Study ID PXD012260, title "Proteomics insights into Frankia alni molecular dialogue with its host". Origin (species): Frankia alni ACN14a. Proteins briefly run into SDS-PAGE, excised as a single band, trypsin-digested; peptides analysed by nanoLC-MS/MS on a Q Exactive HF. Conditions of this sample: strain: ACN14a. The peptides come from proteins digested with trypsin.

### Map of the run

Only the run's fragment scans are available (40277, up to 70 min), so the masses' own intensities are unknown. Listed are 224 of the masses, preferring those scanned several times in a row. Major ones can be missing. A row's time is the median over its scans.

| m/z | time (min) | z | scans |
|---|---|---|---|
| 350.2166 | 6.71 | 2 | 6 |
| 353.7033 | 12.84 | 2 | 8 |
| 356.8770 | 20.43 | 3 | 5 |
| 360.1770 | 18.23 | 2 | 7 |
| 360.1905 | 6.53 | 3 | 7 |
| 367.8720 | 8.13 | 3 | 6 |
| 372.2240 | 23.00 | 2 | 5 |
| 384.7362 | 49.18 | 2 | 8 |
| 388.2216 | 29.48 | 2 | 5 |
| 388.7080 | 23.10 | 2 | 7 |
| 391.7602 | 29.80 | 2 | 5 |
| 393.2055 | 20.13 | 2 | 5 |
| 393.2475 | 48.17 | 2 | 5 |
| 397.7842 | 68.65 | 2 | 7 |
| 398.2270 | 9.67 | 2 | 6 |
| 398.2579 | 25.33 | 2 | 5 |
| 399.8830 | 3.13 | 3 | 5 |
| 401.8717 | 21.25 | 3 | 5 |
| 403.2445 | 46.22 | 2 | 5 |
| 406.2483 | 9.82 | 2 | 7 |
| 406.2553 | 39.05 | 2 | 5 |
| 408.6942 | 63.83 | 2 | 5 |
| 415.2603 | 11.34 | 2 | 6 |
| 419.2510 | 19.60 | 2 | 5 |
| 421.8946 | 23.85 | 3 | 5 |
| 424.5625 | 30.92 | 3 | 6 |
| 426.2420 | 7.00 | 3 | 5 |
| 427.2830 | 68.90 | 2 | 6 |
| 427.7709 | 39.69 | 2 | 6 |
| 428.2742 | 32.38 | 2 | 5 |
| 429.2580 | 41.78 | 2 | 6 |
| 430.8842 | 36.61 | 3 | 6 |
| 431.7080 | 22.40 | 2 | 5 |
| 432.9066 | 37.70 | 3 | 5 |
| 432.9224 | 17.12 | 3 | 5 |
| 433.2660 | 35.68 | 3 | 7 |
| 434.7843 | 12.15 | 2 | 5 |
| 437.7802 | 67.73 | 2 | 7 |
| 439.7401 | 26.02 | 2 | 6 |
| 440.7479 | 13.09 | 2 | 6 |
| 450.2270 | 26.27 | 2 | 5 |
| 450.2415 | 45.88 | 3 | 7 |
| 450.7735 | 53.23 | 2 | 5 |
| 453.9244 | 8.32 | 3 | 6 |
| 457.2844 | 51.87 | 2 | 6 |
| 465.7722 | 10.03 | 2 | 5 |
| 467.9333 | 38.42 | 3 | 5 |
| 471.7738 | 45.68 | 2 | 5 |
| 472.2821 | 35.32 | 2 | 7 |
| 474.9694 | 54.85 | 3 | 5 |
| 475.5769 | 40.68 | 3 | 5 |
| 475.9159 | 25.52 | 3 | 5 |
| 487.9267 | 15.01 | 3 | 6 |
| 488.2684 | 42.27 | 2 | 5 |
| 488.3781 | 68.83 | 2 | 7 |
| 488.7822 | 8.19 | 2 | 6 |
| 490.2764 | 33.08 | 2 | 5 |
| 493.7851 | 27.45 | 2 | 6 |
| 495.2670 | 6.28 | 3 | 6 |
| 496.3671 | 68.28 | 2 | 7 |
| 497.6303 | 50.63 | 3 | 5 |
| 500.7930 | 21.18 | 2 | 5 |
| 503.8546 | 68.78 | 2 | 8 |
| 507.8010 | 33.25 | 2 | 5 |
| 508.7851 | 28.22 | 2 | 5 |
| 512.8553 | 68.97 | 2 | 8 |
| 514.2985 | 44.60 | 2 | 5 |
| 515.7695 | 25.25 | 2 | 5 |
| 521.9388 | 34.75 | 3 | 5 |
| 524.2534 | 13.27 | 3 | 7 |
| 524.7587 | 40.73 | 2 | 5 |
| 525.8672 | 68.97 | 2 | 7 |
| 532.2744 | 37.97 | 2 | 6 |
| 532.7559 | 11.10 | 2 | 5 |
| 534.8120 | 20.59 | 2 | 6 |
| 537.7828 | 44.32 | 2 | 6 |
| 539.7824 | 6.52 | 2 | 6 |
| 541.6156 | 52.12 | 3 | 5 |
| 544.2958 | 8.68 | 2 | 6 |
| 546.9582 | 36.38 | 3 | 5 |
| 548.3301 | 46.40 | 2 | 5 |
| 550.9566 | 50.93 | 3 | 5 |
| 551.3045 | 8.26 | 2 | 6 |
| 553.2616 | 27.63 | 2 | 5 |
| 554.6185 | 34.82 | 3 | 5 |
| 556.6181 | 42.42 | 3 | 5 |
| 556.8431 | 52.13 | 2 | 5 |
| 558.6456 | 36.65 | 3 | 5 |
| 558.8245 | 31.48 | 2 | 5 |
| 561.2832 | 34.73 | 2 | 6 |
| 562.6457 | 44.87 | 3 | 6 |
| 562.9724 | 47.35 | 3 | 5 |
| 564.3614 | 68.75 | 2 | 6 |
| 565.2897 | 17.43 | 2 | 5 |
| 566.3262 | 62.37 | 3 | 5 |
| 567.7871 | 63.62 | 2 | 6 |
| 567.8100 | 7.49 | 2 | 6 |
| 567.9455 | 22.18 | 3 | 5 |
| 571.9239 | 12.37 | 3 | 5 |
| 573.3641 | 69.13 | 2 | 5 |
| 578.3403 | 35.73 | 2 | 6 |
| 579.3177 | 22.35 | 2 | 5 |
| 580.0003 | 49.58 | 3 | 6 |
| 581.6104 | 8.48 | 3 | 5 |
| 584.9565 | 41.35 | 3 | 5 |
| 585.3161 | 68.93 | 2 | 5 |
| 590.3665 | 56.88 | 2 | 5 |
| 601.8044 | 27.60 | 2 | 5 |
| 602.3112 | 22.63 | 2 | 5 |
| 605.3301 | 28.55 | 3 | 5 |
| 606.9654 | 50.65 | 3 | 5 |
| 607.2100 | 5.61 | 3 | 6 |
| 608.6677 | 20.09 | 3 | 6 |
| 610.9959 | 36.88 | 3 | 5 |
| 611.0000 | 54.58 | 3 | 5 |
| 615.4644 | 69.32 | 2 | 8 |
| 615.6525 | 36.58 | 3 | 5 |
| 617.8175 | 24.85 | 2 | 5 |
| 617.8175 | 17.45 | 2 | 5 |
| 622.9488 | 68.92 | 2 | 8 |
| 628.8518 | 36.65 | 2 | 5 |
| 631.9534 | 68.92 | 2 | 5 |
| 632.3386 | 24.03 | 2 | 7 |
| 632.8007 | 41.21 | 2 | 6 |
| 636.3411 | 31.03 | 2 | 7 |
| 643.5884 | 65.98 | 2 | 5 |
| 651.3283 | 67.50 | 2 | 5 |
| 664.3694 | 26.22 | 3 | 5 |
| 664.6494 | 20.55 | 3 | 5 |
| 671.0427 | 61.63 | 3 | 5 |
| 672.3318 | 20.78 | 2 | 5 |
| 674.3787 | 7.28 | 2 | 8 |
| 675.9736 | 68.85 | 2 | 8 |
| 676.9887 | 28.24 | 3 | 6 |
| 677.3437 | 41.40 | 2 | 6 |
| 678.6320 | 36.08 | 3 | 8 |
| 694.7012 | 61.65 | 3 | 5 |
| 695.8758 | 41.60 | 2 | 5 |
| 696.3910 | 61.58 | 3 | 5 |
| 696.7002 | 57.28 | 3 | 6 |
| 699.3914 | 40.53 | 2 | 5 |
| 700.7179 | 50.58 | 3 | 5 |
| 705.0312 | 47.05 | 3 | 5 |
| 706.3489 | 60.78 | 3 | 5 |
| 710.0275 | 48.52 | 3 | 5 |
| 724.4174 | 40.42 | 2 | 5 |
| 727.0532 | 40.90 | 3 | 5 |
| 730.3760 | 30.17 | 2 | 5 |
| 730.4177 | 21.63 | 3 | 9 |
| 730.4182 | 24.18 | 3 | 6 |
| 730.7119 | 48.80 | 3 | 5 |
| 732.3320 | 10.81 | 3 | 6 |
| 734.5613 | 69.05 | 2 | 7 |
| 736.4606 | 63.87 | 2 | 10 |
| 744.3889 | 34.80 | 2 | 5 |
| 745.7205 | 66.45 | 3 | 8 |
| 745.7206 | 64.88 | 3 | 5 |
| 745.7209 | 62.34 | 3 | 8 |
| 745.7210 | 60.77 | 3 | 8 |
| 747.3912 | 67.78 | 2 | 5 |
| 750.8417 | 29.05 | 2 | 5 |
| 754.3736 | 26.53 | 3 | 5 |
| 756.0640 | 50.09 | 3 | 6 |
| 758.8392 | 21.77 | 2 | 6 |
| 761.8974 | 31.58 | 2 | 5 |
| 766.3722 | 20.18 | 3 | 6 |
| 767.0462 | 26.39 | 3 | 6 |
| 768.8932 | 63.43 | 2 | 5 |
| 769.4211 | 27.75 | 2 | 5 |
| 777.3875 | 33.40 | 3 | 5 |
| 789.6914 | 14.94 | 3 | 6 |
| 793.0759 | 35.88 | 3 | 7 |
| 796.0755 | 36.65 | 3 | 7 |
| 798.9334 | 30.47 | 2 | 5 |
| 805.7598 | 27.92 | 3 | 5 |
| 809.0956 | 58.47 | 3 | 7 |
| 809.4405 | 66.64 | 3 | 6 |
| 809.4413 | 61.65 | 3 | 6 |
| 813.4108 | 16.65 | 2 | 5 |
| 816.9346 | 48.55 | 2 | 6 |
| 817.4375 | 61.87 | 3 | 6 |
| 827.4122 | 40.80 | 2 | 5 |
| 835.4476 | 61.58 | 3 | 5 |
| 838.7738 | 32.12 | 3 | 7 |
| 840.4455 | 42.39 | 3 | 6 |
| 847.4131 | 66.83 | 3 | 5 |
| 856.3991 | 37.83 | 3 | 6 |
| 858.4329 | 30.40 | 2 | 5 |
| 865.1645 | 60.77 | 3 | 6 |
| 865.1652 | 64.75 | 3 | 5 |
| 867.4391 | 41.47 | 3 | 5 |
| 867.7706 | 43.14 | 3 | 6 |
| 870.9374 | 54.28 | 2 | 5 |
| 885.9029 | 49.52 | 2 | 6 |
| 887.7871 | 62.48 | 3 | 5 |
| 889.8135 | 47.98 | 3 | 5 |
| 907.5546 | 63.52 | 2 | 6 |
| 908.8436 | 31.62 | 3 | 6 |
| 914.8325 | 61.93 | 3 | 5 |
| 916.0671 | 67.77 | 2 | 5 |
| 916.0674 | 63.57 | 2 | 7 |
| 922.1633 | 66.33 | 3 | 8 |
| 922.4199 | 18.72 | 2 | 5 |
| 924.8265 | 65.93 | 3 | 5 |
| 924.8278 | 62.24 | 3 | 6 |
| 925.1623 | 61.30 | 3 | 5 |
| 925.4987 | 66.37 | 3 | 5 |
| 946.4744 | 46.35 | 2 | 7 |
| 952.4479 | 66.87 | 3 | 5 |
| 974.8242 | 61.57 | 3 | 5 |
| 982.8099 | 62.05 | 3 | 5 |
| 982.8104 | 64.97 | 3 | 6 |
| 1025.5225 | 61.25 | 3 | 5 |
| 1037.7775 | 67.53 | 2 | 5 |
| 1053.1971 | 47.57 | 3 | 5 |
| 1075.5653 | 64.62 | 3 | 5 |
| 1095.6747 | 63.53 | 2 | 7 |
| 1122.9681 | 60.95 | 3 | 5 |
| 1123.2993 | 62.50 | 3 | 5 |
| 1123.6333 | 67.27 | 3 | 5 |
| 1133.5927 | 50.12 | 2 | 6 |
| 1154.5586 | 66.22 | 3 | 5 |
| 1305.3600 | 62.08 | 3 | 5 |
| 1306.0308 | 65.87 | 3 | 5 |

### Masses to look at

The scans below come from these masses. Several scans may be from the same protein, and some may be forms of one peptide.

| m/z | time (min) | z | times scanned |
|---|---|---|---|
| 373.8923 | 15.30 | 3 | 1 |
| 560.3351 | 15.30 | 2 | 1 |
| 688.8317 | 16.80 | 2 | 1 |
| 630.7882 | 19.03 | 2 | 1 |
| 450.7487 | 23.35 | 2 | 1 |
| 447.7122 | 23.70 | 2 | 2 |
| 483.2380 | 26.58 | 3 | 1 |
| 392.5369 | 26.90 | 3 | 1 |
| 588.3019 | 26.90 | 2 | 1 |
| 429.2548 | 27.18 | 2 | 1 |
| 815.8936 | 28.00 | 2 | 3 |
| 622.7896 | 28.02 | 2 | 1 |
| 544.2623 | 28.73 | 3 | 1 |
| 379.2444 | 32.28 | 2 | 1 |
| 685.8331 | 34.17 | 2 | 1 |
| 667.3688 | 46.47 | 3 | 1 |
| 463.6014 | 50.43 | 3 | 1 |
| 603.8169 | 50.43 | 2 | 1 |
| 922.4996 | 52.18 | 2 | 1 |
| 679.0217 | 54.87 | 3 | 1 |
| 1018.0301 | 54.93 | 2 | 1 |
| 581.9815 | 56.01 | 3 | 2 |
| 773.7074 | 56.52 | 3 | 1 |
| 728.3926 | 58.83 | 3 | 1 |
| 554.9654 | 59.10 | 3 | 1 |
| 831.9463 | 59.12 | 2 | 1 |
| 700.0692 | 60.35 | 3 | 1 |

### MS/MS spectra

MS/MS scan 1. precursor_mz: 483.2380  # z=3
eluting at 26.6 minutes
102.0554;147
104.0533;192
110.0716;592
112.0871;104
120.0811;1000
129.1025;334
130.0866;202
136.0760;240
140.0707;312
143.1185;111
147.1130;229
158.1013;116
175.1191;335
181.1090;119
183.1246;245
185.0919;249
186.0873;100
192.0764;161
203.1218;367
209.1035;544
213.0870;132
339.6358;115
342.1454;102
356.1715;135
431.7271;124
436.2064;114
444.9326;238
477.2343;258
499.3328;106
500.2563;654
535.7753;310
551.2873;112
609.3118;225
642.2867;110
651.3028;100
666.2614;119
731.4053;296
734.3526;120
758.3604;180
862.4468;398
Explained peaks: 147.1130 y1 +K | 731.4053 y6 | 862.4468 y7 +M | 431.7271 y7 2+ | 500.2563 y8 2+ +H | 535.7753 y9 2+ +A | 609.3118 y10 2+ +F | 651.3028 b11 2+ | 129.1025 y1-H2O | 130.0866 y1-NH3 | 213.0870 b2-H2O | 102.0554 a1 | 477.2343 precursor-H2O 3+ | 181.1090 AH-CO internal | 209.1035 AH internal | 356.1715 FAH internal | 104.0533 immonium M | 110.0716 immonium H | 112.0871 immonium R-NH3 | 120.0811 immonium F
Leading candidate: ETFAHMAERVEK
Est. probability: 0.99

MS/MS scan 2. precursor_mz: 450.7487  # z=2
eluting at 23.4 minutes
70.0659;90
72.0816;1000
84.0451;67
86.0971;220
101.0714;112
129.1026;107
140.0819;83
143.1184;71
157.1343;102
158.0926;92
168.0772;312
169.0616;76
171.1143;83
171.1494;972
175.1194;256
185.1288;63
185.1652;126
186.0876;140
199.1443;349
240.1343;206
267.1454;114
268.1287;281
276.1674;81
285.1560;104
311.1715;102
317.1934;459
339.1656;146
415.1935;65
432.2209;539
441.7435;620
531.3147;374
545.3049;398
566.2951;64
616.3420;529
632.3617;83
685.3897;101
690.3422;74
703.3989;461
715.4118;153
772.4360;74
Explained peaks: 175.1194 y1 +R | 317.1934 y3 +AA | 432.2209 y4 +D | 545.3049 y5 +L | 616.3420 y6 +A | 715.4118 y7 +V | 772.4360 y8 +G | 186.0876 b2 +QG | 285.1560 b3 +V | 415.1935 y4-NH3 | 168.0772 b2-H2O | 169.0616 b2-NH3 | 267.1454 b3-H2O | 268.1287 b3-NH3 | 339.1656 b4-NH3 | 566.2951 b6-H2O | 101.0714 a1 | 158.0926 a2 | 441.7435 precursor-H2O 2+ | 143.1184 VA-CO internal | 157.1343 AL-CO internal | 171.1143 VA internal | 185.1288 AL internal | 72.0816 immonium V | 84.0451 immonium Q-NH3 | 86.0971 immonium L/I
Leading candidate: QGVALDAAR
Est. probability: 0.99

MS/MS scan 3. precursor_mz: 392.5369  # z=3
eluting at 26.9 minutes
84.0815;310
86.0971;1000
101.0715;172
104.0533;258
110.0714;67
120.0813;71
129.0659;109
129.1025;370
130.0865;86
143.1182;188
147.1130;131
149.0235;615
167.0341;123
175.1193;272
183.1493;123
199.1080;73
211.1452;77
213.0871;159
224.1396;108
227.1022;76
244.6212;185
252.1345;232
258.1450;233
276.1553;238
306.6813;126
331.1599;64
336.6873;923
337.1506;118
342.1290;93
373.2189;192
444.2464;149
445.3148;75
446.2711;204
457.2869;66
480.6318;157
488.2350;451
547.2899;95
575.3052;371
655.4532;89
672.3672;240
Explained peaks: 147.1130 y1 +K | 276.1553 y2 +E | 488.2350 y4 +PD | 244.6212 y4 2+ | 331.1599 b3 +KSD | 444.2464 b4 +I | 129.1025 y1-H2O | 130.0865 y1-NH3 | 258.1450 y2-H2O | 199.1080 b2-NH3 | 342.1290 PDE internal | 84.0815 immonium K-NH3 | 86.0971 immonium L/I | 104.0533 immonium M
Leading candidate: KSDIMLPDEK
Est. probability: 0.99

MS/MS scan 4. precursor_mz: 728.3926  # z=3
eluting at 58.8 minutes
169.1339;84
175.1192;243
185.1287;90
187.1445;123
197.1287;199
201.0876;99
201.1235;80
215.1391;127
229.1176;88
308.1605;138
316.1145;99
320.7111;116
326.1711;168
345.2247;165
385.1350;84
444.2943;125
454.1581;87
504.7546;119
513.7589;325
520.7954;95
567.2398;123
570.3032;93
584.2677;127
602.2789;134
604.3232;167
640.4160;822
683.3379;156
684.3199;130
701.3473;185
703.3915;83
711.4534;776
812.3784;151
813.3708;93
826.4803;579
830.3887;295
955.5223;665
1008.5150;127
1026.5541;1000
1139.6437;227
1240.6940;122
Explained peaks: 175.1192 y1 +R | 345.2247 y3 +GL | 444.2943 y4 +V | 640.4160 y6 +PV | 320.7111 y6 2+ | 711.4534 y7 +A | 826.4803 y8 +D | 955.5223 y9 +E | 1026.5541 y10 +A | 1139.6437 y11 +L | 1240.6940 y12 +T | 602.2789 b6 | 701.3473 b7 +V | 830.3887 b8 +E | 385.1350 b4-NH3 | 584.2677 b6-H2O | 683.3379 b7-H2O | 684.3199 b7-NH3 | 812.3784 b8-H2O | 813.3708 b8-NH3 | 169.1339 PV-CO internal | 185.1287 LA internal | 187.1445 LT-CO internal | 197.1287 PV internal | 201.0876 AE internal | 201.1235 SL internal | 215.1391 LT internal | 229.1176 VE internal | 316.1145 AED internal
Leading candidate: QSDASLVELTLAEDAPVVGLR
Est. probability: 0.99

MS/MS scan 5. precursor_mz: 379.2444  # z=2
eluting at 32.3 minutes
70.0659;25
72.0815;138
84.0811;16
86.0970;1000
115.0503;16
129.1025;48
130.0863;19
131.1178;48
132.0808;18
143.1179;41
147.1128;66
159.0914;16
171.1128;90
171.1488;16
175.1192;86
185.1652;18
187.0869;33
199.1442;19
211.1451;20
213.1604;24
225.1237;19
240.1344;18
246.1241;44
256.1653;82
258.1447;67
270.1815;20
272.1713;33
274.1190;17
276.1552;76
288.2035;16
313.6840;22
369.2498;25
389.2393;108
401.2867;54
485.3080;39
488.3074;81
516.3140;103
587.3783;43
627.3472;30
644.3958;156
Explained peaks: 147.1128 y1 +K | 276.1552 y2 +E | 389.2393 y3 +L | 488.3074 y4 +V | 587.3783 y5 +V | 644.3958 y6 +G | 171.1128 b2 +LG | 270.1815 b3 +V | 369.2498 b4 +V | 129.1025 y1-H2O | 130.0863 y1-NH3 | 258.1447 y2-H2O | 143.1179 a2 | 171.1488 VV-CO internal | 185.1652 VL-CO internal | 199.1442 VV internal | 213.1604 VL internal | 256.1653 GVV internal | 72.0815 immonium V | 84.0811 immonium K-NH3 | 86.0970 immonium L/I
Leading candidate: LGVVLEK
Est. probability: 0.99

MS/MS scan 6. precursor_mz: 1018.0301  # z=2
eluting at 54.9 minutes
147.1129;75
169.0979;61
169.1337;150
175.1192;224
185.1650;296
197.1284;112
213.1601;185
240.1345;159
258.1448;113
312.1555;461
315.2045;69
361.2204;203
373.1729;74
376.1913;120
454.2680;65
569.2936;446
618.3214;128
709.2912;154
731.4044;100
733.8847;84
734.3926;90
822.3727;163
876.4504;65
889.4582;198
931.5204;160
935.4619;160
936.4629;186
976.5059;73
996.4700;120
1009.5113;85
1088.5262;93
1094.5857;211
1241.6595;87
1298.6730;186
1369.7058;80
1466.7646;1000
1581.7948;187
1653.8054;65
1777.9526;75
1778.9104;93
Explained peaks: 175.1192 y1 +R | 361.2204 y3 +SV | 618.3214 y6 +AAD | 731.4044 y7 +I | 931.5204 y9 +SL | 1094.5857 y10 +Y | 1241.6595 y11 +F | 1298.6730 y12 +G | 1369.7058 y13 +A | 1466.7646 y14 +P | 733.8847 y14 2+ | 1581.7948 y15 +D | 889.4582 y17 2+ +PV | 258.1448 b2 +KE | 454.2680 b4 +PV | 569.2936 b5 +D | 240.1345 b2-H2O | 1009.5113 precursor-NH3 2+ | 169.0979 PA internal | 169.1337 PV-CO internal | 197.1284 PV internal | 312.1555 PVD internal | 373.1729 ADSV internal | 734.3926 y14 2+ isotope
Leading candidate: KEPVDPAGFYSLIAADSVR
Est. probability: 0.99
Probable co-eluting peptide: VLYDAEISQIHQSVTDTNVILSMDNSR/3 at m/z 1016.84, with 213.1601 b2 | 376.1913 y3 | 709.2912 y6 | 822.3727 y7 | 935.4619 y8

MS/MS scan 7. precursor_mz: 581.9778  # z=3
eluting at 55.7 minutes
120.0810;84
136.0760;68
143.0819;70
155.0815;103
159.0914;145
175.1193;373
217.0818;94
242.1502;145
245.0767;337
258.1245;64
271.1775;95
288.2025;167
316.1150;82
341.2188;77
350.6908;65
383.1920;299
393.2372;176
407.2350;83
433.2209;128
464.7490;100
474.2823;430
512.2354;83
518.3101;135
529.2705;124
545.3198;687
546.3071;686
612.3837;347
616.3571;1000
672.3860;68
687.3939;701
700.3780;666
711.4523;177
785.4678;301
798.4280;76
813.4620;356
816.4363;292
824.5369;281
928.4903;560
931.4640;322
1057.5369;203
Explained peaks: 175.1193 y1 +R | 288.2025 y2 +L | 474.2823 y3 +W | 545.3198 y4 +A | 616.3571 y5 +A | 687.3939 y6 +A | 816.4363 y7 +E | 931.4640 y8 +D | 433.2209 b3 +FRE | 546.3071 b4 +L | 700.3780 b6 +PG | 350.6908 b6 2+ | 813.4620 b7 +L | 407.2350 b7 2+ | 928.4903 b8 +D | 464.7490 b8 2+ | 1057.5369 b9 +E | 529.2705 b9 2+ | 271.1775 y2-NH3 | 798.4280 y7-H2O | 518.3101 a4 | 672.3860 a6 | 785.4678 a7 | 143.0819 AA internal | 155.0815 PG internal | 217.0818 DE-CO internal | 245.0767 DE internal | 258.1245 AW internal | 316.1150 DEA internal | 383.1920 PGLD internal | 512.2354 PGLDE internal | 120.0810 immonium F | 159.0914 immonium W
Leading candidate: FRELPGLDEAAAWLR
Est. probability: 0.99
Probable co-eluting peptide: AGLVLVPINIR/2 at m/z 582.88, with 242.1502 b3 | 341.2188 b4 | 612.3837 y5 | 711.4523 y6 | 824.5369 y7

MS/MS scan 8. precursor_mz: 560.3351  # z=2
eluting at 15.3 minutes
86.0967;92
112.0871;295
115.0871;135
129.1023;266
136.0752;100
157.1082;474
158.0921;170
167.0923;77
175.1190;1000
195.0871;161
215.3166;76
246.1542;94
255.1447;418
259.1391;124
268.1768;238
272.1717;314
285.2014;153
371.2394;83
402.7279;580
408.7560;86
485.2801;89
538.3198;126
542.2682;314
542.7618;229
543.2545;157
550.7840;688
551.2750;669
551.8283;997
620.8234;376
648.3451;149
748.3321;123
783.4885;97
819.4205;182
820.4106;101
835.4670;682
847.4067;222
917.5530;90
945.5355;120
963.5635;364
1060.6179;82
Explained peaks: 175.1190 y1 +R | 835.4670 y7 | 963.5635 y8 +K | 285.2014 b2 +RK | 157.1082 y1-H2O | 158.0921 y1-NH3 | 259.1391 y2-NH3 | 371.2394 y3-H2O | 268.1768 b2-NH3 | 551.8283 precursor-NH3 2+ | 86.0967 immonium L/I | 112.0871 immonium R-NH3 | 136.0752 immonium Y
Leading candidate: RKPVYSLTR
Est. probability: 0.90
Probable co-eluting peptide: QADRYNVPR/2 at m/z 559.79, with 272.1717 y2 | 485.2801 y4 | 648.3451 y5 | 748.3321 b6 | 847.4067 b7

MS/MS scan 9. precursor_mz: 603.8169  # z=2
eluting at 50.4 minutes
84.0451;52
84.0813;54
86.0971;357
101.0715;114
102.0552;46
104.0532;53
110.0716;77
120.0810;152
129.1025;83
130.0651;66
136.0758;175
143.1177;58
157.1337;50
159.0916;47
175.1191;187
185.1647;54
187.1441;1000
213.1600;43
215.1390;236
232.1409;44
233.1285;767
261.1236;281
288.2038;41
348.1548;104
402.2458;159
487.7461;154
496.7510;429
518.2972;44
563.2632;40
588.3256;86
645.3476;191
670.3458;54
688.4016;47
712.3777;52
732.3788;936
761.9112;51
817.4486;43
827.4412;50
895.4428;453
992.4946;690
Explained peaks: 175.1191 y1 +R | 232.1409 y2 +G | 402.2458 y4 +GL | 588.3256 y5 +W | 645.3476 y6 +G | 732.3788 y7 +S | 895.4428 y8 +Y | 992.4946 y9 +P | 496.7510 y9 2+ | 215.1390 b2 +TL | 487.7461 y9-H2O 2+ | 187.1441 a2 | 233.1285 PY-CO internal | 261.1236 PY internal | 348.1548 PYS internal | 86.0971 immonium L/I | 136.0758 immonium Y | 159.0916 immonium W
Leading candidate: TLPYSGWGLGR
Est. probability: 0.99

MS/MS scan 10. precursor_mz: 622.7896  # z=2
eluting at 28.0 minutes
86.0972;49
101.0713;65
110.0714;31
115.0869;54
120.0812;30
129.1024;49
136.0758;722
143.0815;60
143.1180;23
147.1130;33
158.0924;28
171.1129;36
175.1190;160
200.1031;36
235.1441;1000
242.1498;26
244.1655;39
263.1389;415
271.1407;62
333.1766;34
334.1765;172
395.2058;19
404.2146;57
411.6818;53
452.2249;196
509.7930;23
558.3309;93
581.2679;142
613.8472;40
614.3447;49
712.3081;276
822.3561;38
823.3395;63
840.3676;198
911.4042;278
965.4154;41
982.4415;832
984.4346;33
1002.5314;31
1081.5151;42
Explained peaks: 175.1190 y1 +R | 395.2058 y3 +GY | 452.2249 y4 +G | 581.2679 y5 +E | 712.3081 y6 +M | 840.3676 y7 +Q | 911.4042 y8 +A | 982.4415 y9 +A | 1081.5151 y10 +V | 263.1389 b2 +YV | 334.1765 b3 +A | 158.0924 y1-NH3 | 822.3561 y7-H2O | 823.3395 y7-NH3 | 411.6818 y7-H2O 2+ | 965.4154 y9-NH3 | 235.1441 a2 | 115.0869 AA-CO internal | 143.0815 AA internal | 143.1180 VA-CO internal | 171.1129 VA internal | 200.1031 AQ internal | 242.1498 VAA internal | 271.1407 AAQ internal | 101.0713 immonium Q | 136.0758 immonium Y
Leading candidate: YVAAQMEGGYR
Est. probability: 0.99

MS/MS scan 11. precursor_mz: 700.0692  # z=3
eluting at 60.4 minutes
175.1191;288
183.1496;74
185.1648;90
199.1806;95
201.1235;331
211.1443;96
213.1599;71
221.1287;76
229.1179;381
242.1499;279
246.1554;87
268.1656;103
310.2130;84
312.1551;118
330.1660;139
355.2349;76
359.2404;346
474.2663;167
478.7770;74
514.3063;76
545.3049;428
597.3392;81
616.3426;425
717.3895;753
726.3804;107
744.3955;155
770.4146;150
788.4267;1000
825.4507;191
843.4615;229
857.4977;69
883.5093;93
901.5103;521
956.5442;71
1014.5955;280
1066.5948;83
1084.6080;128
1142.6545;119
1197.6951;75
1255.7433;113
Explained peaks: 175.1191 y1 +R | 246.1554 y2 +A | 359.2404 y3 +L | 474.2663 y4 +D | 545.3049 y5 +A | 616.3426 y6 +A | 717.3895 y7 +T | 788.4267 y8 +A | 901.5103 y9 +L | 1014.5955 y10 +L | 1142.6545 y11 +Q | 1255.7433 y12 +L | 229.1179 b2 +VE | 330.1660 b3 +T | 744.3955 b7 | 843.4615 b8 +V | 956.5442 b9 +L | 1084.6080 b10 +Q | 1197.6951 b11 +L | 770.4146 y8-H2O | 312.1551 b3-H2O | 726.3804 b7-H2O | 825.4507 b8-H2O | 1066.5948 b10-H2O | 201.1235 a2 | 183.1496 PL-CO internal | 185.1648 LV-CO internal | 211.1443 PL internal | 213.1599 LV internal | 242.1499 LQ internal | 268.1656 GPL internal | 310.2130 PLV internal | 355.2349 LQL internal
Leading candidate: VETFGPLVLQLLATAADLAR
Est. probability: 0.99

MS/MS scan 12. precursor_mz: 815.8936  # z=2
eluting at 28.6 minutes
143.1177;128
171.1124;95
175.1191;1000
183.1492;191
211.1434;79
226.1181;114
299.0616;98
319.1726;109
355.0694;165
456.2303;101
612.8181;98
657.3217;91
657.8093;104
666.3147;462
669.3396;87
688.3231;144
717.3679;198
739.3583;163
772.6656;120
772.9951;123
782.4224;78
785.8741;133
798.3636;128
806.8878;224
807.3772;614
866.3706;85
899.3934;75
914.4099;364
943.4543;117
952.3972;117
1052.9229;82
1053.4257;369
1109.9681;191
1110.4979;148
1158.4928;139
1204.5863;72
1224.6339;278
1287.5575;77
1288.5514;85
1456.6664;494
Explained peaks: 175.1191 y1 +R | 688.3231 y5 | 914.4099 y7 +PE | 666.3147 y11 2+ | 171.1124 b2 +GL | 717.3679 b7 | 943.4543 b9 +PE | 1204.5863 b11 +NF | 1456.6664 b13 +HD | 1110.4979 y9-NH3 | 657.3217 y11-H2O 2+ | 657.8093 y11-NH3 2+ | 143.1177 a2 | 806.8878 precursor-H2O 2+ | 807.3772 precursor-NH3 2+
Leading candidate: GLEGFGRPENFHDR
Est. probability: 0.90
Probable co-eluting peptide: GAPLSDGDRDGDC[+57.0215]VQC[+57.0215]PWHGSR/3 at m/z 814.68, with 226.1181 b3 | 319.1726 y3 | 456.2303 y4 | 739.3583 y6 | 899.3934 y7

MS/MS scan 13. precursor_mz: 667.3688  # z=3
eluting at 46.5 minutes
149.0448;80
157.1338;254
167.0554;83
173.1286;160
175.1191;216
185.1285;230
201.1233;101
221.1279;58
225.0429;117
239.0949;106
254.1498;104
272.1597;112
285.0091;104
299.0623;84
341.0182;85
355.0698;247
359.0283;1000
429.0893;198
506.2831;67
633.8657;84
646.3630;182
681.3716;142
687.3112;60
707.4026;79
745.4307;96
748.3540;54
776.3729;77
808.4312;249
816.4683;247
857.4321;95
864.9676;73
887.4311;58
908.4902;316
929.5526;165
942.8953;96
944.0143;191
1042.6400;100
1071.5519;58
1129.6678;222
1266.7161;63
Explained peaks: 175.1191 y1 +R | 646.3630 y5 | 745.4307 y6 +V | 816.4683 y7 +A | 929.5526 y8 +I | 1042.6400 y9 +L | 1129.6678 y10 +S | 1266.7161 y11 +H | 633.8657 y11 2+ | 707.4026 y12 2+ +F | 808.4312 y14 2+ +SD | 864.9676 y15 2+ +I | 908.4902 y16 2+ +S | 944.0143 y17 2+ +A | 185.1285 b2 +IA | 272.1597 b3 +S | 1071.5519 b10 | 254.1498 b3-H2O | 157.1338 a2 | 173.1286 SI-CO internal | 201.1233 SI internal
Leading candidate: IASISDFHSLIAVSQQKR
Est. probability: 0.99

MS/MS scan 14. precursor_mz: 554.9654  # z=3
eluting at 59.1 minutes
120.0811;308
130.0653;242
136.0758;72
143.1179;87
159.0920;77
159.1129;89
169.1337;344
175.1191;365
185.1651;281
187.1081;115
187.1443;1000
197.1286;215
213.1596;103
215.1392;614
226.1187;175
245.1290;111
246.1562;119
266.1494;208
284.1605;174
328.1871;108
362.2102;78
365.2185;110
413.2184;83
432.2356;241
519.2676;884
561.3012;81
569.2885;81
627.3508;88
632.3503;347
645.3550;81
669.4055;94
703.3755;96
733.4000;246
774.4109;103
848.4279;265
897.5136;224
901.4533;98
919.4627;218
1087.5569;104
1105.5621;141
Explained peaks: 175.1191 y1 +R | 246.1562 y2 +A | 432.2356 y3 +W | 519.2676 y4 +S | 632.3503 y5 +L | 733.4000 y6 +T | 848.4279 y7 +D | 919.4627 y8 +A | 1105.5621 y10 +SV | 215.1392 b2 +TL | 362.2102 b3 +F | 645.3550 b6 +PVS | 901.4533 y8-H2O | 1087.5569 y10-H2O | 197.1286 b2-H2O | 627.3508 b6-H2O | 187.1443 a2 | 159.1129 VS-CO internal | 187.1081 VS internal | 245.1290 FP internal | 266.1494 PVS-H2O internal | 284.1605 PVS internal | 120.0811 immonium F | 159.0920 immonium W
Leading candidate: TLFPVSVADTLSWAR
Est. probability: 0.99

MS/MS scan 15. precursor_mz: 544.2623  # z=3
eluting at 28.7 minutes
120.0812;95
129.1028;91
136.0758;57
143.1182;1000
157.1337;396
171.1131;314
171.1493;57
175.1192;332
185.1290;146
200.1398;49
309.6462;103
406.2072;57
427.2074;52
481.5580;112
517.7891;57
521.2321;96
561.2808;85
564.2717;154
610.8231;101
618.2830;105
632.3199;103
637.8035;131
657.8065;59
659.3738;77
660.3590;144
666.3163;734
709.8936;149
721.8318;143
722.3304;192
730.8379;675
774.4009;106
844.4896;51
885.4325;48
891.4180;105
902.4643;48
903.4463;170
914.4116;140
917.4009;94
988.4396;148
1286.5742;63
Same neutral mass as scan 12, in a different charge state and at about the same time. Shared peaks include that scan's b2, y1, y7 and y11 2+.
Explained peaks: 175.1192 y1 +R | 427.2074 y3 +HD | 914.4116 y7 | 564.2717 y9 2+ +GR | 637.8035 y10 2+ +F | 666.3163 y11 2+ +G | 730.8379 y12 2+ +E | 171.1131 b2 +GL | 657.8065 y11-NH3 2+ | 721.8318 y12-H2O 2+ | 722.3304 y12-NH3 2+ | 143.1182 a2 | 120.0812 immonium F
Leading candidate: GLEGFGRPENFHDR
Est. probability: 0.99

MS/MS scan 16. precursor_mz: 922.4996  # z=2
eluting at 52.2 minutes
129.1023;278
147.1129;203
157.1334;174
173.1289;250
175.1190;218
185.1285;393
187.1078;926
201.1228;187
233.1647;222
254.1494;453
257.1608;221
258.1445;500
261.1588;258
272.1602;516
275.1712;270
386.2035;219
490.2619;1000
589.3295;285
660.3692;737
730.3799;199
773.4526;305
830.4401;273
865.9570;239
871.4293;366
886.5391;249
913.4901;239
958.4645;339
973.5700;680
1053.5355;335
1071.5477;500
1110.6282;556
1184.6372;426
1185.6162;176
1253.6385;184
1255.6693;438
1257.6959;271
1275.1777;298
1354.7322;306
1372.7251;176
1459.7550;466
Compared with scan 13, the neutral mass is about 156.10 Da lighter. The peaks in common include scan 13's b2, b3 and b10. Shifted by that mass: that scan's y5 to 490.2619 (y4 here), y6 to 589.3295 (y5 here), y7 to 660.3692 (y6 here), y8 to 773.4526 (y7 here), y9 to 886.5391 (y8 here).
Explained peaks: 147.1129 y1 +K | 275.1712 y2 +Q | 490.2619 y4 +SQ | 589.3295 y5 +V | 660.3692 y6 +A | 773.4526 y7 +I | 886.5391 y8 +L | 973.5700 y9 +S | 1110.6282 y10 +H | 1257.6959 y11 +F | 1372.7251 y12 +D | 1459.7550 y13 +S | 730.3799 y13 2+ | 830.4401 y15 2+ +SI | 865.9570 y16 2+ +A | 185.1285 b2 +IA | 272.1602 b3 +S | 871.4293 b8 | 958.4645 b9 +S | 1071.5477 b10 +L | 1184.6372 b11 +I | 1255.6693 b12 +A | 1354.7322 b13 +V | 129.1023 y1-H2O | 257.1608 y2-H2O | 258.1445 y2-NH3 | 386.2035 y3-NH3 | 254.1494 b3-H2O | 1053.5355 b10-H2O | 157.1334 a2 | 913.4901 precursor-H2O 2+ | 173.1289 SI-CO internal | 187.1078 VS internal | 201.1228 SI internal
Leading candidate: IASISDFHSLIAVSQQK
Est. probability: 0.99

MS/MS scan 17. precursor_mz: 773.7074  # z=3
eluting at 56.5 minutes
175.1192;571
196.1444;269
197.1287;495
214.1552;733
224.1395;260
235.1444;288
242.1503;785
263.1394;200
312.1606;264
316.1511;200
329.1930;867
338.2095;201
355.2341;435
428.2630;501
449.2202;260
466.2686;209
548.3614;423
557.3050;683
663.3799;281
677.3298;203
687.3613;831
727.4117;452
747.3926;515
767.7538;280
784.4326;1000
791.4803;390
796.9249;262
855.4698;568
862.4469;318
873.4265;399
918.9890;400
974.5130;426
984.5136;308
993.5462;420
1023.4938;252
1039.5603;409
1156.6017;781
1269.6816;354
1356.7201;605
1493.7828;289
Explained peaks: 175.1192 y1 +R | 329.1930 y3 +PG | 428.2630 y4 +V | 557.3050 y5 +E | 727.4117 y7 +GI | 784.4326 y8 +G | 855.4698 y9 +A | 984.5136 y10 +E | 263.1394 b2 +YV | 449.2202 b3 +W | 677.3298 b5 +VE | 235.1444 a2 | 316.1511 VSE internal
Leading candidate: YVWVEPDVSEMEAGGIEVPGR
Est. probability: 0.99
Probable co-eluting peptide: QLLQLMVHSIYSDKDIFLR/3 at m/z 773.76, with 242.1503 b2 | 355.2341 b3 | 663.3799 y5 | 791.4803 y6 | 1156.6017 y9 | 1269.6816 y10 | 1356.7201 y11 | 1493.7828 y12

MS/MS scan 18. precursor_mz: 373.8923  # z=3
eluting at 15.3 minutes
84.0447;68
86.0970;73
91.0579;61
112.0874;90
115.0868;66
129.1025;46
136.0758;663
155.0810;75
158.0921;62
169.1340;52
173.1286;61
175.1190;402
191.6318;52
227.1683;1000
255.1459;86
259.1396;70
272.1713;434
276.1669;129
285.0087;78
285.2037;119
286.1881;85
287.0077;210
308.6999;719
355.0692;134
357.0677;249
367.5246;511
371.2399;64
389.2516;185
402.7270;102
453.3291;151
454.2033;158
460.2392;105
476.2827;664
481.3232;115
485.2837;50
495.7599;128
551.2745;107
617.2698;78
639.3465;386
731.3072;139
Explained peaks: 175.1190 y1 +R | 276.1669 y2 +T | 389.2516 y3 +L | 476.2827 y4 +S | 639.3465 y5 +Y | 285.2037 b2 +RK | 191.6318 b3 2+ +P | 481.3232 b4 +V | 158.0921 y1-NH3 | 259.1396 y2-NH3 | 371.2399 y3-H2O | 453.3291 a4 | 86.0970 immonium L/I | 112.0874 immonium R-NH3 | 136.0758 immonium Y
Leading candidate: RKPVYSLTR
Est. probability: 0.99

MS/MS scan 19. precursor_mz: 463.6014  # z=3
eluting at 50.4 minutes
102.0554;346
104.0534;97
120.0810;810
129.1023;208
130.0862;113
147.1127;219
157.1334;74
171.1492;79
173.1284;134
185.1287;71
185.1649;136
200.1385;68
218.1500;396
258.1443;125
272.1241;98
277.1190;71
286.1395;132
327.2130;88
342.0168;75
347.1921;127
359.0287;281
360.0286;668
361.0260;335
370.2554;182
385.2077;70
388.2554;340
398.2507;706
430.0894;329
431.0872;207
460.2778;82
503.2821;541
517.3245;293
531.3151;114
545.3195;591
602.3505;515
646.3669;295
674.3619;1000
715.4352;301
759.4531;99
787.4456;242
Explained peaks: 147.1127 y1 +K | 218.1500 y2 +A | 388.2554 y4 +GI | 503.2821 y5 +D | 602.3505 y6 +V | 715.4352 y7 +L | 327.2130 b3 +RGL | 398.2507 b4 +A | 545.3195 b5 +F | 674.3619 b6 +E | 787.4456 b7 +L | 129.1023 y1-H2O | 130.0862 y1-NH3 | 200.1385 y2-H2O | 370.2554 a4 | 517.3245 a5 | 646.3669 a6 | 759.4531 a7 | 157.1334 LA-CO internal | 185.1287 LA internal | 272.1241 VDG internal | 277.1190 FE internal | 286.1395 DGI internal | 385.2077 LVDG internal | 102.0554 immonium E | 120.0810 immonium F
Leading candidate: RGLAFELVDGIAK
Est. probability: 0.99

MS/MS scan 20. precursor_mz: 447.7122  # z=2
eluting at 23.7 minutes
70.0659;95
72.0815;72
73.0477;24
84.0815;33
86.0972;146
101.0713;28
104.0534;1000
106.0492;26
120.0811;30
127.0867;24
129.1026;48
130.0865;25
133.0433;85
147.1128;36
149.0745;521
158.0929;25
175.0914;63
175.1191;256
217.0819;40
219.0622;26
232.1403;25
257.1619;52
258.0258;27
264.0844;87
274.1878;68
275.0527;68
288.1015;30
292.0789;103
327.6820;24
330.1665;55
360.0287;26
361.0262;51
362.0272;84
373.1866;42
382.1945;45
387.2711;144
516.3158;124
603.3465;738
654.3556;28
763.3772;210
Explained peaks: 175.1191 y1 +R | 274.1878 y2 +V | 387.2711 y3 +L | 516.3158 y4 +E | 603.3465 y5 +S | 763.3772 y6 +C[+57.0215] | 382.1945 y6 2+ | 292.0789 b2 +MC[+57.0215] | 158.0929 y1-NH3 | 257.1619 y2-NH3 | 373.1866 y6-H2O 2+ | 264.0844 a2 | 217.0819 SE internal | 330.1665 SEL internal | 72.0815 immonium V | 86.0972 immonium L/I | 104.0534 immonium M | 133.0433 immonium C(cam)
Leading candidate: MC[+57.0215]SELVR
Est. probability: 0.99

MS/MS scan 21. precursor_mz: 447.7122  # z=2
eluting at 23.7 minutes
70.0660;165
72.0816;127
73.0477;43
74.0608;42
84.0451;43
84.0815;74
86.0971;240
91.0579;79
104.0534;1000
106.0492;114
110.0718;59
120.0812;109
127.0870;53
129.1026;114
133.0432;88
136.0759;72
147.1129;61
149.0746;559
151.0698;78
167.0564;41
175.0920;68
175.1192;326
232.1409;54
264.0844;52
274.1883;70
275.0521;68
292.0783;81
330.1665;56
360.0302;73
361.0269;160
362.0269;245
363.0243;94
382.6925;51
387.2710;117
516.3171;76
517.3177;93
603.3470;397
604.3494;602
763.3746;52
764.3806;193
The same precursor as scan 20 and at about the same time. The peaks in common include that scan's b2, y1, y2, y3, y4, y5 and y6.
Explained peaks: 175.1192 y1 +R | 274.1883 y2 +V | 387.2710 y3 +L | 516.3171 y4 +E | 603.3470 y5 +S | 763.3746 y6 +C[+57.0215] | 292.0783 b2 +MC[+57.0215] | 264.0844 a2 | 330.1665 SEL internal | 72.0816 immonium V | 84.0451 immonium E-H2O | 86.0971 immonium L/I | 104.0534 immonium M | 133.0432 immonium C(cam)
Leading candidate: MC[+57.0215]SELVR
Est. probability: 0.99

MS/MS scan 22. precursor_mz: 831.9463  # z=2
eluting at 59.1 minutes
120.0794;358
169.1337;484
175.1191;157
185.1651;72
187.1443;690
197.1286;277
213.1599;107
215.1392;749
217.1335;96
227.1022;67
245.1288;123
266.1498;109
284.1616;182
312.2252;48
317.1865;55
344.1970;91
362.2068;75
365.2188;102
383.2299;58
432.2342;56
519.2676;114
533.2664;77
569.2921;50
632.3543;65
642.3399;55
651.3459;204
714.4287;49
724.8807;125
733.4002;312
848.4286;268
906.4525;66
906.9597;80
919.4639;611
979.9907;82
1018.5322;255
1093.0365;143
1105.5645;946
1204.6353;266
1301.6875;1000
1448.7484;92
Same neutral mass as scan 14, in a different charge state and at about the same time. Recurring here: that scan's y1, y3, y4, y5, y6, y7, y8 and y10.
Explained peaks: 175.1191 y1 +R | 432.2342 y3 +WA | 519.2676 y4 +S | 632.3543 y5 +L | 733.4002 y6 +T | 848.4286 y7 +D | 919.4639 y8 +A | 1018.5322 y9 +V | 1105.5645 y10 +S | 1204.6353 y11 +V | 1301.6875 y12 +P | 651.3459 y12 2+ | 1448.7484 y13 +F | 724.8807 y13 2+ | 215.1392 b2 +TL | 362.2068 b3 +F | 642.3399 y12-H2O 2+ | 197.1286 b2-H2O | 344.1970 b3-H2O | 187.1443 a2 | 217.1335 FP-CO internal | 245.1288 FP internal | 266.1498 PVS-H2O internal | 284.1616 PVS internal | 383.2299 PVSV internal | 569.2921 PVSVAD internal | 120.0794 immonium F
Leading candidate: TLFPVSVADTLSWAR
Est. probability: 0.99

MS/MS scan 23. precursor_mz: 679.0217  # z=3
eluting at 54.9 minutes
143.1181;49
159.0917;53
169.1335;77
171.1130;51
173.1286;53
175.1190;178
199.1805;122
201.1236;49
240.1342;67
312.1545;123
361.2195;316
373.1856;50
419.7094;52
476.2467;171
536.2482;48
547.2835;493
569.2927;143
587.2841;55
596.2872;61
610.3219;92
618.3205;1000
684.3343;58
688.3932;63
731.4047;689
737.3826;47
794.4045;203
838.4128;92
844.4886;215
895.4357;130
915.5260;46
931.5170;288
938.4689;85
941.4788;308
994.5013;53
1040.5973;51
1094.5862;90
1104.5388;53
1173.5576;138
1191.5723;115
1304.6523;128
The same neutral mass as scan 6, at another charge and at about the same time. Recurring here: scan 6's b5, y1, y3, y6, y7, y9 and y10.
Explained peaks: 175.1190 y1 +R | 361.2195 y3 +SV | 476.2467 y4 +D | 547.2835 y5 +A | 618.3205 y6 +A | 731.4047 y7 +I | 844.4886 y8 +L | 931.5170 y9 +S | 1094.5862 y10 +Y | 569.2927 b5 | 737.3826 b7 +PA | 794.4045 b8 +G | 941.4788 b9 +F | 1104.5388 b10 +Y | 1191.5723 b11 +S | 596.2872 b11 2+ | 1304.6523 b12 +L | 240.1342 b2-H2O | 1173.5576 b11-H2O | 587.2841 b11-H2O 2+ | 173.1286 SL-CO internal | 201.1236 SL internal | 312.1545 PVD internal | 373.1856 PAGF internal | 536.2482 PAGFY internal
Leading candidate: KEPVDPAGFYSLIAADSVR
Est. probability: 0.99
Probable co-eluting peptide: LIDDSKVVAVVGPMFSGATK/3 at m/z 678.70, with 610.3219 y6 | 838.4128 y8 | 895.4357 y9 | 994.5013 y10 | 1040.5973 b10

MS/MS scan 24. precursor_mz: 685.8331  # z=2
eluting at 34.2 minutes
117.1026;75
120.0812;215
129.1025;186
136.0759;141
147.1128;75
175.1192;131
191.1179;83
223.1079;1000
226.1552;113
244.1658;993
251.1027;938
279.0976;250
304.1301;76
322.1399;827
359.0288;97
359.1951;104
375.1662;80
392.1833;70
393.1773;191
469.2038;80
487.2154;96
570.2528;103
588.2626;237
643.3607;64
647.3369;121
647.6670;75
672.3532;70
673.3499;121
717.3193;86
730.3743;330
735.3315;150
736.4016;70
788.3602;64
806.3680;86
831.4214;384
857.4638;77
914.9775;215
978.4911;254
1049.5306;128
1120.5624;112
Explained peaks: 147.1128 y1 +K | 244.1658 y2 +P | 359.1951 y3 +D | 673.3499 y7 | 730.3743 y8 +G | 831.4214 y9 +T | 978.4911 y10 +F | 1049.5306 y11 +A | 1120.5624 y12 +A | 251.1027 b2 +SY | 322.1399 b3 +A | 393.1773 b4 +A | 129.1025 y1-H2O | 226.1552 y2-H2O | 304.1301 b3-H2O | 375.1662 b4-H2O | 223.1079 a2 | 120.0812 immonium F | 136.0759 immonium Y
Leading candidate: SYAAFTGGGTVDPK
Est. probability: 0.99

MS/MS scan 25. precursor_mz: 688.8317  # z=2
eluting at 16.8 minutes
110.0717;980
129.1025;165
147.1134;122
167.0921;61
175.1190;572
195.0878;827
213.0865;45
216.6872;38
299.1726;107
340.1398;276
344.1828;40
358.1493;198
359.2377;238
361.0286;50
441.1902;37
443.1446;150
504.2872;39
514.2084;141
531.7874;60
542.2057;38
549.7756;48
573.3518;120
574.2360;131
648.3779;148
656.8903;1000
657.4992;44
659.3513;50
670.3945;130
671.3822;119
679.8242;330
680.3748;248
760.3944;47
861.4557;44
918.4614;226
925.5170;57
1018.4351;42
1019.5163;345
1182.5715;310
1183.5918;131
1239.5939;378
Explained peaks: 175.1190 y1 +R | 359.2377 y3 +IA | 659.3513 y6 +NAD | 760.3944 y7 +T | 861.4557 y8 +T | 918.4614 y9 +G | 1019.5163 y10 +T | 1182.5715 y11 +Y | 1239.5939 y12 +G | 195.0878 b2 +HG | 358.1493 b3 +Y | 1018.4351 b10 | 340.1398 b3-H2O | 441.1902 b4-H2O | 167.0921 a2 | 679.8242 precursor-H2O 2+ | 110.0717 immonium H
Leading candidate: HGYTGTTNADIAR
Est. probability: 0.99

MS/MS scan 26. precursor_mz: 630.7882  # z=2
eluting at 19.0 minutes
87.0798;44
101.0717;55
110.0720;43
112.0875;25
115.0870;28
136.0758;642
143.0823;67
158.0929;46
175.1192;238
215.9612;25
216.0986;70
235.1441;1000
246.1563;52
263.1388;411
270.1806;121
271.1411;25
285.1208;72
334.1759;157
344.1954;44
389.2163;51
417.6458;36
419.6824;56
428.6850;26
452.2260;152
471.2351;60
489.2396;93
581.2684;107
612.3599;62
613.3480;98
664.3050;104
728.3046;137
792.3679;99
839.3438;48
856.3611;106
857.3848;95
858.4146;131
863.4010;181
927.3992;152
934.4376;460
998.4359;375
Compared with scan 10, the neutral mass is about 16.00 Da heavier. The peaks in common include scan 10's b2, b3, y1, y4 and y5. Shifted by that mass: that scan's y6 to 728.3046, y7 to 856.3611, y8 to 927.3992, y9 to 998.4359.
Explained peaks: 175.1192 y1 +R | 452.2260 y4 +GGY | 581.2684 y5 +E | 728.3046 y6 +M[+15.9949] | 856.3611 y7 +Q | 428.6850 y7 2+ | 927.3992 y8 +A | 998.4359 y9 +A | 263.1388 b2 +YV | 334.1759 b3 +A | 158.0929 y1-NH3 | 664.3050 y6-CH4SO | 792.3679 y7-CH4SO | 839.3438 y7-NH3 | 419.6824 y7-H2O 2+ | 863.4010 y8-CH4SO | 934.4376 y9-CH4SO | 235.1441 a2 | 115.0870 AA-CO internal | 143.0823 AA internal | 271.1411 AAQ internal | 101.0717 immonium Q | 112.0875 immonium R-NH3 | 136.0758 immonium Y
Leading candidate: YVAAQM[+15.9949]EGGYR
Est. probability: 0.99

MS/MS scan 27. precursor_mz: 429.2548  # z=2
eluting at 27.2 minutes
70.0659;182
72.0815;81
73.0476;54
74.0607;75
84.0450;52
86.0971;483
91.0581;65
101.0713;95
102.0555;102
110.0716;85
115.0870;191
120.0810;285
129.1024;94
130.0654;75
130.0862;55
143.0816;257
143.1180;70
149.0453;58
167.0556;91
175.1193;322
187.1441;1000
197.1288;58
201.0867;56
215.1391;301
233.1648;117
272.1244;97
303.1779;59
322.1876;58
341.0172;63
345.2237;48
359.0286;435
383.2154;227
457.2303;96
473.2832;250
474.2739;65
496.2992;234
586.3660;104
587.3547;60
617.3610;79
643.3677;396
Explained peaks: 175.1193 y1 +R | 383.2154 y3 +AH | 496.2992 y4 +L | 643.3677 y5 +F | 322.1876 y5 2+ | 215.1391 b2 +TL | 197.1288 b2-H2O | 74.0607 a1 | 187.1441 a2 | 86.0971 immonium L/I | 110.0716 immonium H | 120.0810 immonium F
Leading candidate: TLFLAHR
Est. probability: 0.99

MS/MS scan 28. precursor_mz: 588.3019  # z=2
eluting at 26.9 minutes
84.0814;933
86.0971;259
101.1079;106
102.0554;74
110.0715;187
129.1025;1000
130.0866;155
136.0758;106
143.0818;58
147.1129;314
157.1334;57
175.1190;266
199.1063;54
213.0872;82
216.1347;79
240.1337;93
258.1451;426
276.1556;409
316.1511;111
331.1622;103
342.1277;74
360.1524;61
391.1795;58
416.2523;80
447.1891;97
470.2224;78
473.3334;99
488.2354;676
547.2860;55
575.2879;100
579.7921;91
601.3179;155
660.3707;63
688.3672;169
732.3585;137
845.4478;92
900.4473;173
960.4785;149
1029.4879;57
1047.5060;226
Same neutral mass as scan 3, at another charge and at about the same time. The peaks in common include that scan's b3, y1, y2 and y4.
Explained peaks: 147.1129 y1 +K | 276.1556 y2 +E | 391.1795 y3 +D | 488.2354 y4 +P | 601.3179 y5 +L | 732.3585 y6 +M | 845.4478 y7 +I | 960.4785 y8 +D | 1047.5060 y9 +S | 216.1347 b2 +KS | 331.1622 b3 +D | 575.2879 b5 +IM | 688.3672 b6 +L | 900.4473 b8 +PD | 1029.4879 b9 +E | 129.1025 y1-H2O | 130.0866 y1-NH3 | 258.1451 y2-H2O | 470.2224 y4-H2O | 199.1063 b2-NH3 | 101.1079 a1 | 660.3707 a6 | 579.7921 precursor-NH3 2+ | 213.0872 PD internal | 316.1511 SDI internal | 342.1277 PDE internal | 447.1891 SDIM internal | 84.0814 immonium K-NH3 | 86.0971 immonium L/I | 102.0554 immonium E
Leading candidate: KSDIMLPDEK
Est. probability: 0.99

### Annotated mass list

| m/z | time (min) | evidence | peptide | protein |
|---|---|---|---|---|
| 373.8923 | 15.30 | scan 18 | RKPVYSLTR | Regulatory protein cII (Partial) (Q0REN5) |
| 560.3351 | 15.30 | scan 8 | RKPVYSLTR | Regulatory protein cII (Partial) (Q0REN5) |
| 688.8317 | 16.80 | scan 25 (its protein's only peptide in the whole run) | HGYTGTTNADIAR | HTH tetR-type domain-containing protein (Q0RAU8) (rests on one peptide) |
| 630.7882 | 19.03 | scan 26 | YVAAQM[+15.9949]EGGYR | Regulatory protein cII (Partial) (Q0REN5) |
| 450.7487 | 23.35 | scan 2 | QGVALDAAR | Phosphotransferase (Q0RJV8) |
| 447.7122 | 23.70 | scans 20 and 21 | MC[+57.0215]SELVR | Methyltransferase (Methylase) putative signal peptide (Q0RD73) |
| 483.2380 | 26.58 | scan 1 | ETFAHMAERVEK | Regulatory protein cII (Partial) (Q0REN5) |
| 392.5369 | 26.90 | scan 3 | KSDIMLPDEK | Regulatory protein cII (Partial) (Q0REN5) |
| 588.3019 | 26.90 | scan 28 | KSDIMLPDEK | Regulatory protein cII (Partial) (Q0REN5) |
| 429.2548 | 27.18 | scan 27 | TLFLAHR | Methyltransferase (Methylase) putative signal peptide (Q0RD73) |
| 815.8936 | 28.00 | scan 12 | GLEGFGRPENFHDR | Phosphotransferase (Q0RJV8) |
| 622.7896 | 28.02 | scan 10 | YVAAQMEGGYR | Regulatory protein cII (Partial) (Q0REN5) |
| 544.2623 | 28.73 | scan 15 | GLEGFGRPENFHDR | Phosphotransferase (Q0RJV8) |
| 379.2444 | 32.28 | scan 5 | LGVVLEK | Phosphotransferase (Q0RJV8) |
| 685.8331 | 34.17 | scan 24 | SYAAFTGGGTVDPK | Phosphotransferase (Q0RJV8) |
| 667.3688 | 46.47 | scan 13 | IASISDFHSLIAVSQQKR | Regulatory protein cII (Partial) (Q0REN5) |
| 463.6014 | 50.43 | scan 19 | RGLAFELVDGIAK | Phosphotransferase (Q0RJV8) |
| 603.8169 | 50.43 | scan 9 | TLPYSGWGLGR | Methyltransferase (Methylase) putative signal peptide (Q0RD73) |
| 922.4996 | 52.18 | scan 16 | IASISDFHSLIAVSQQK | Regulatory protein cII (Partial) (Q0REN5) |
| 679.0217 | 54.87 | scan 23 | KEPVDPAGFYSLIAADSVR | Methyltransferase (Methylase) putative signal peptide (Q0RD73) |
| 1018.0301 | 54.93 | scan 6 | KEPVDPAGFYSLIAADSVR | Methyltransferase (Methylase) putative signal peptide (Q0RD73) |
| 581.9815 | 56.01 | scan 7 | FRELPGLDEAAAWLR | Phosphotransferase (Q0RJV8) |
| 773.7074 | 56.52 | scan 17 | YVWVEPDVSEMEAGGIEVPGR | Methyltransferase (Methylase) putative signal peptide (Q0RD73) |
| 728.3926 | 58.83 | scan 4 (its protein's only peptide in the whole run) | QSDASLVELTLAEDAPVVGLR | Trk system potassium uptake protein trkA (K(+)-uptake protein trkA) (Q0RP02) (rests on one peptide) |
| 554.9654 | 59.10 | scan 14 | TLFPVSVADTLSWAR | Methyltransferase (Methylase) putative signal peptide (Q0RD73) |
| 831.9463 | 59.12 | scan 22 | TLFPVSVADTLSWAR | Methyltransferase (Methylase) putative signal peptide (Q0RD73) |
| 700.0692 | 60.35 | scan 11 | VETFGPLVLQLLATAADLAR | Phosphotransferase (Q0RJV8) |

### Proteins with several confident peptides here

- Scans 1, 3, 8, 10, 13, 16, 18, 26 and 28: 6 peptides of Regulatory protein cII (Partial) (FRAAL5440, Q0REN5). These scans cover residues 177-223 and 245-256 of its 260 residues.
- Scans 2, 5, 7, 11, 12, 15, 19 and 24: 7 peptides of Phosphotransferase (FRAAL3559, Q0RJV8). These scans cover residues 10-18, 136-148, 158-171, 185-199 and 304-344 of its 351 residues.
- Scans 6, 9, 14, 17, 20, 21, 22, 23 and 27: 6 peptides of Methyltransferase (Methylase) putative signal peptide (FRAAL5975, Q0RD73). These scans cover residues 3-13, 16-41, 75-95, 128-134 and 188-202 of its 245 residues.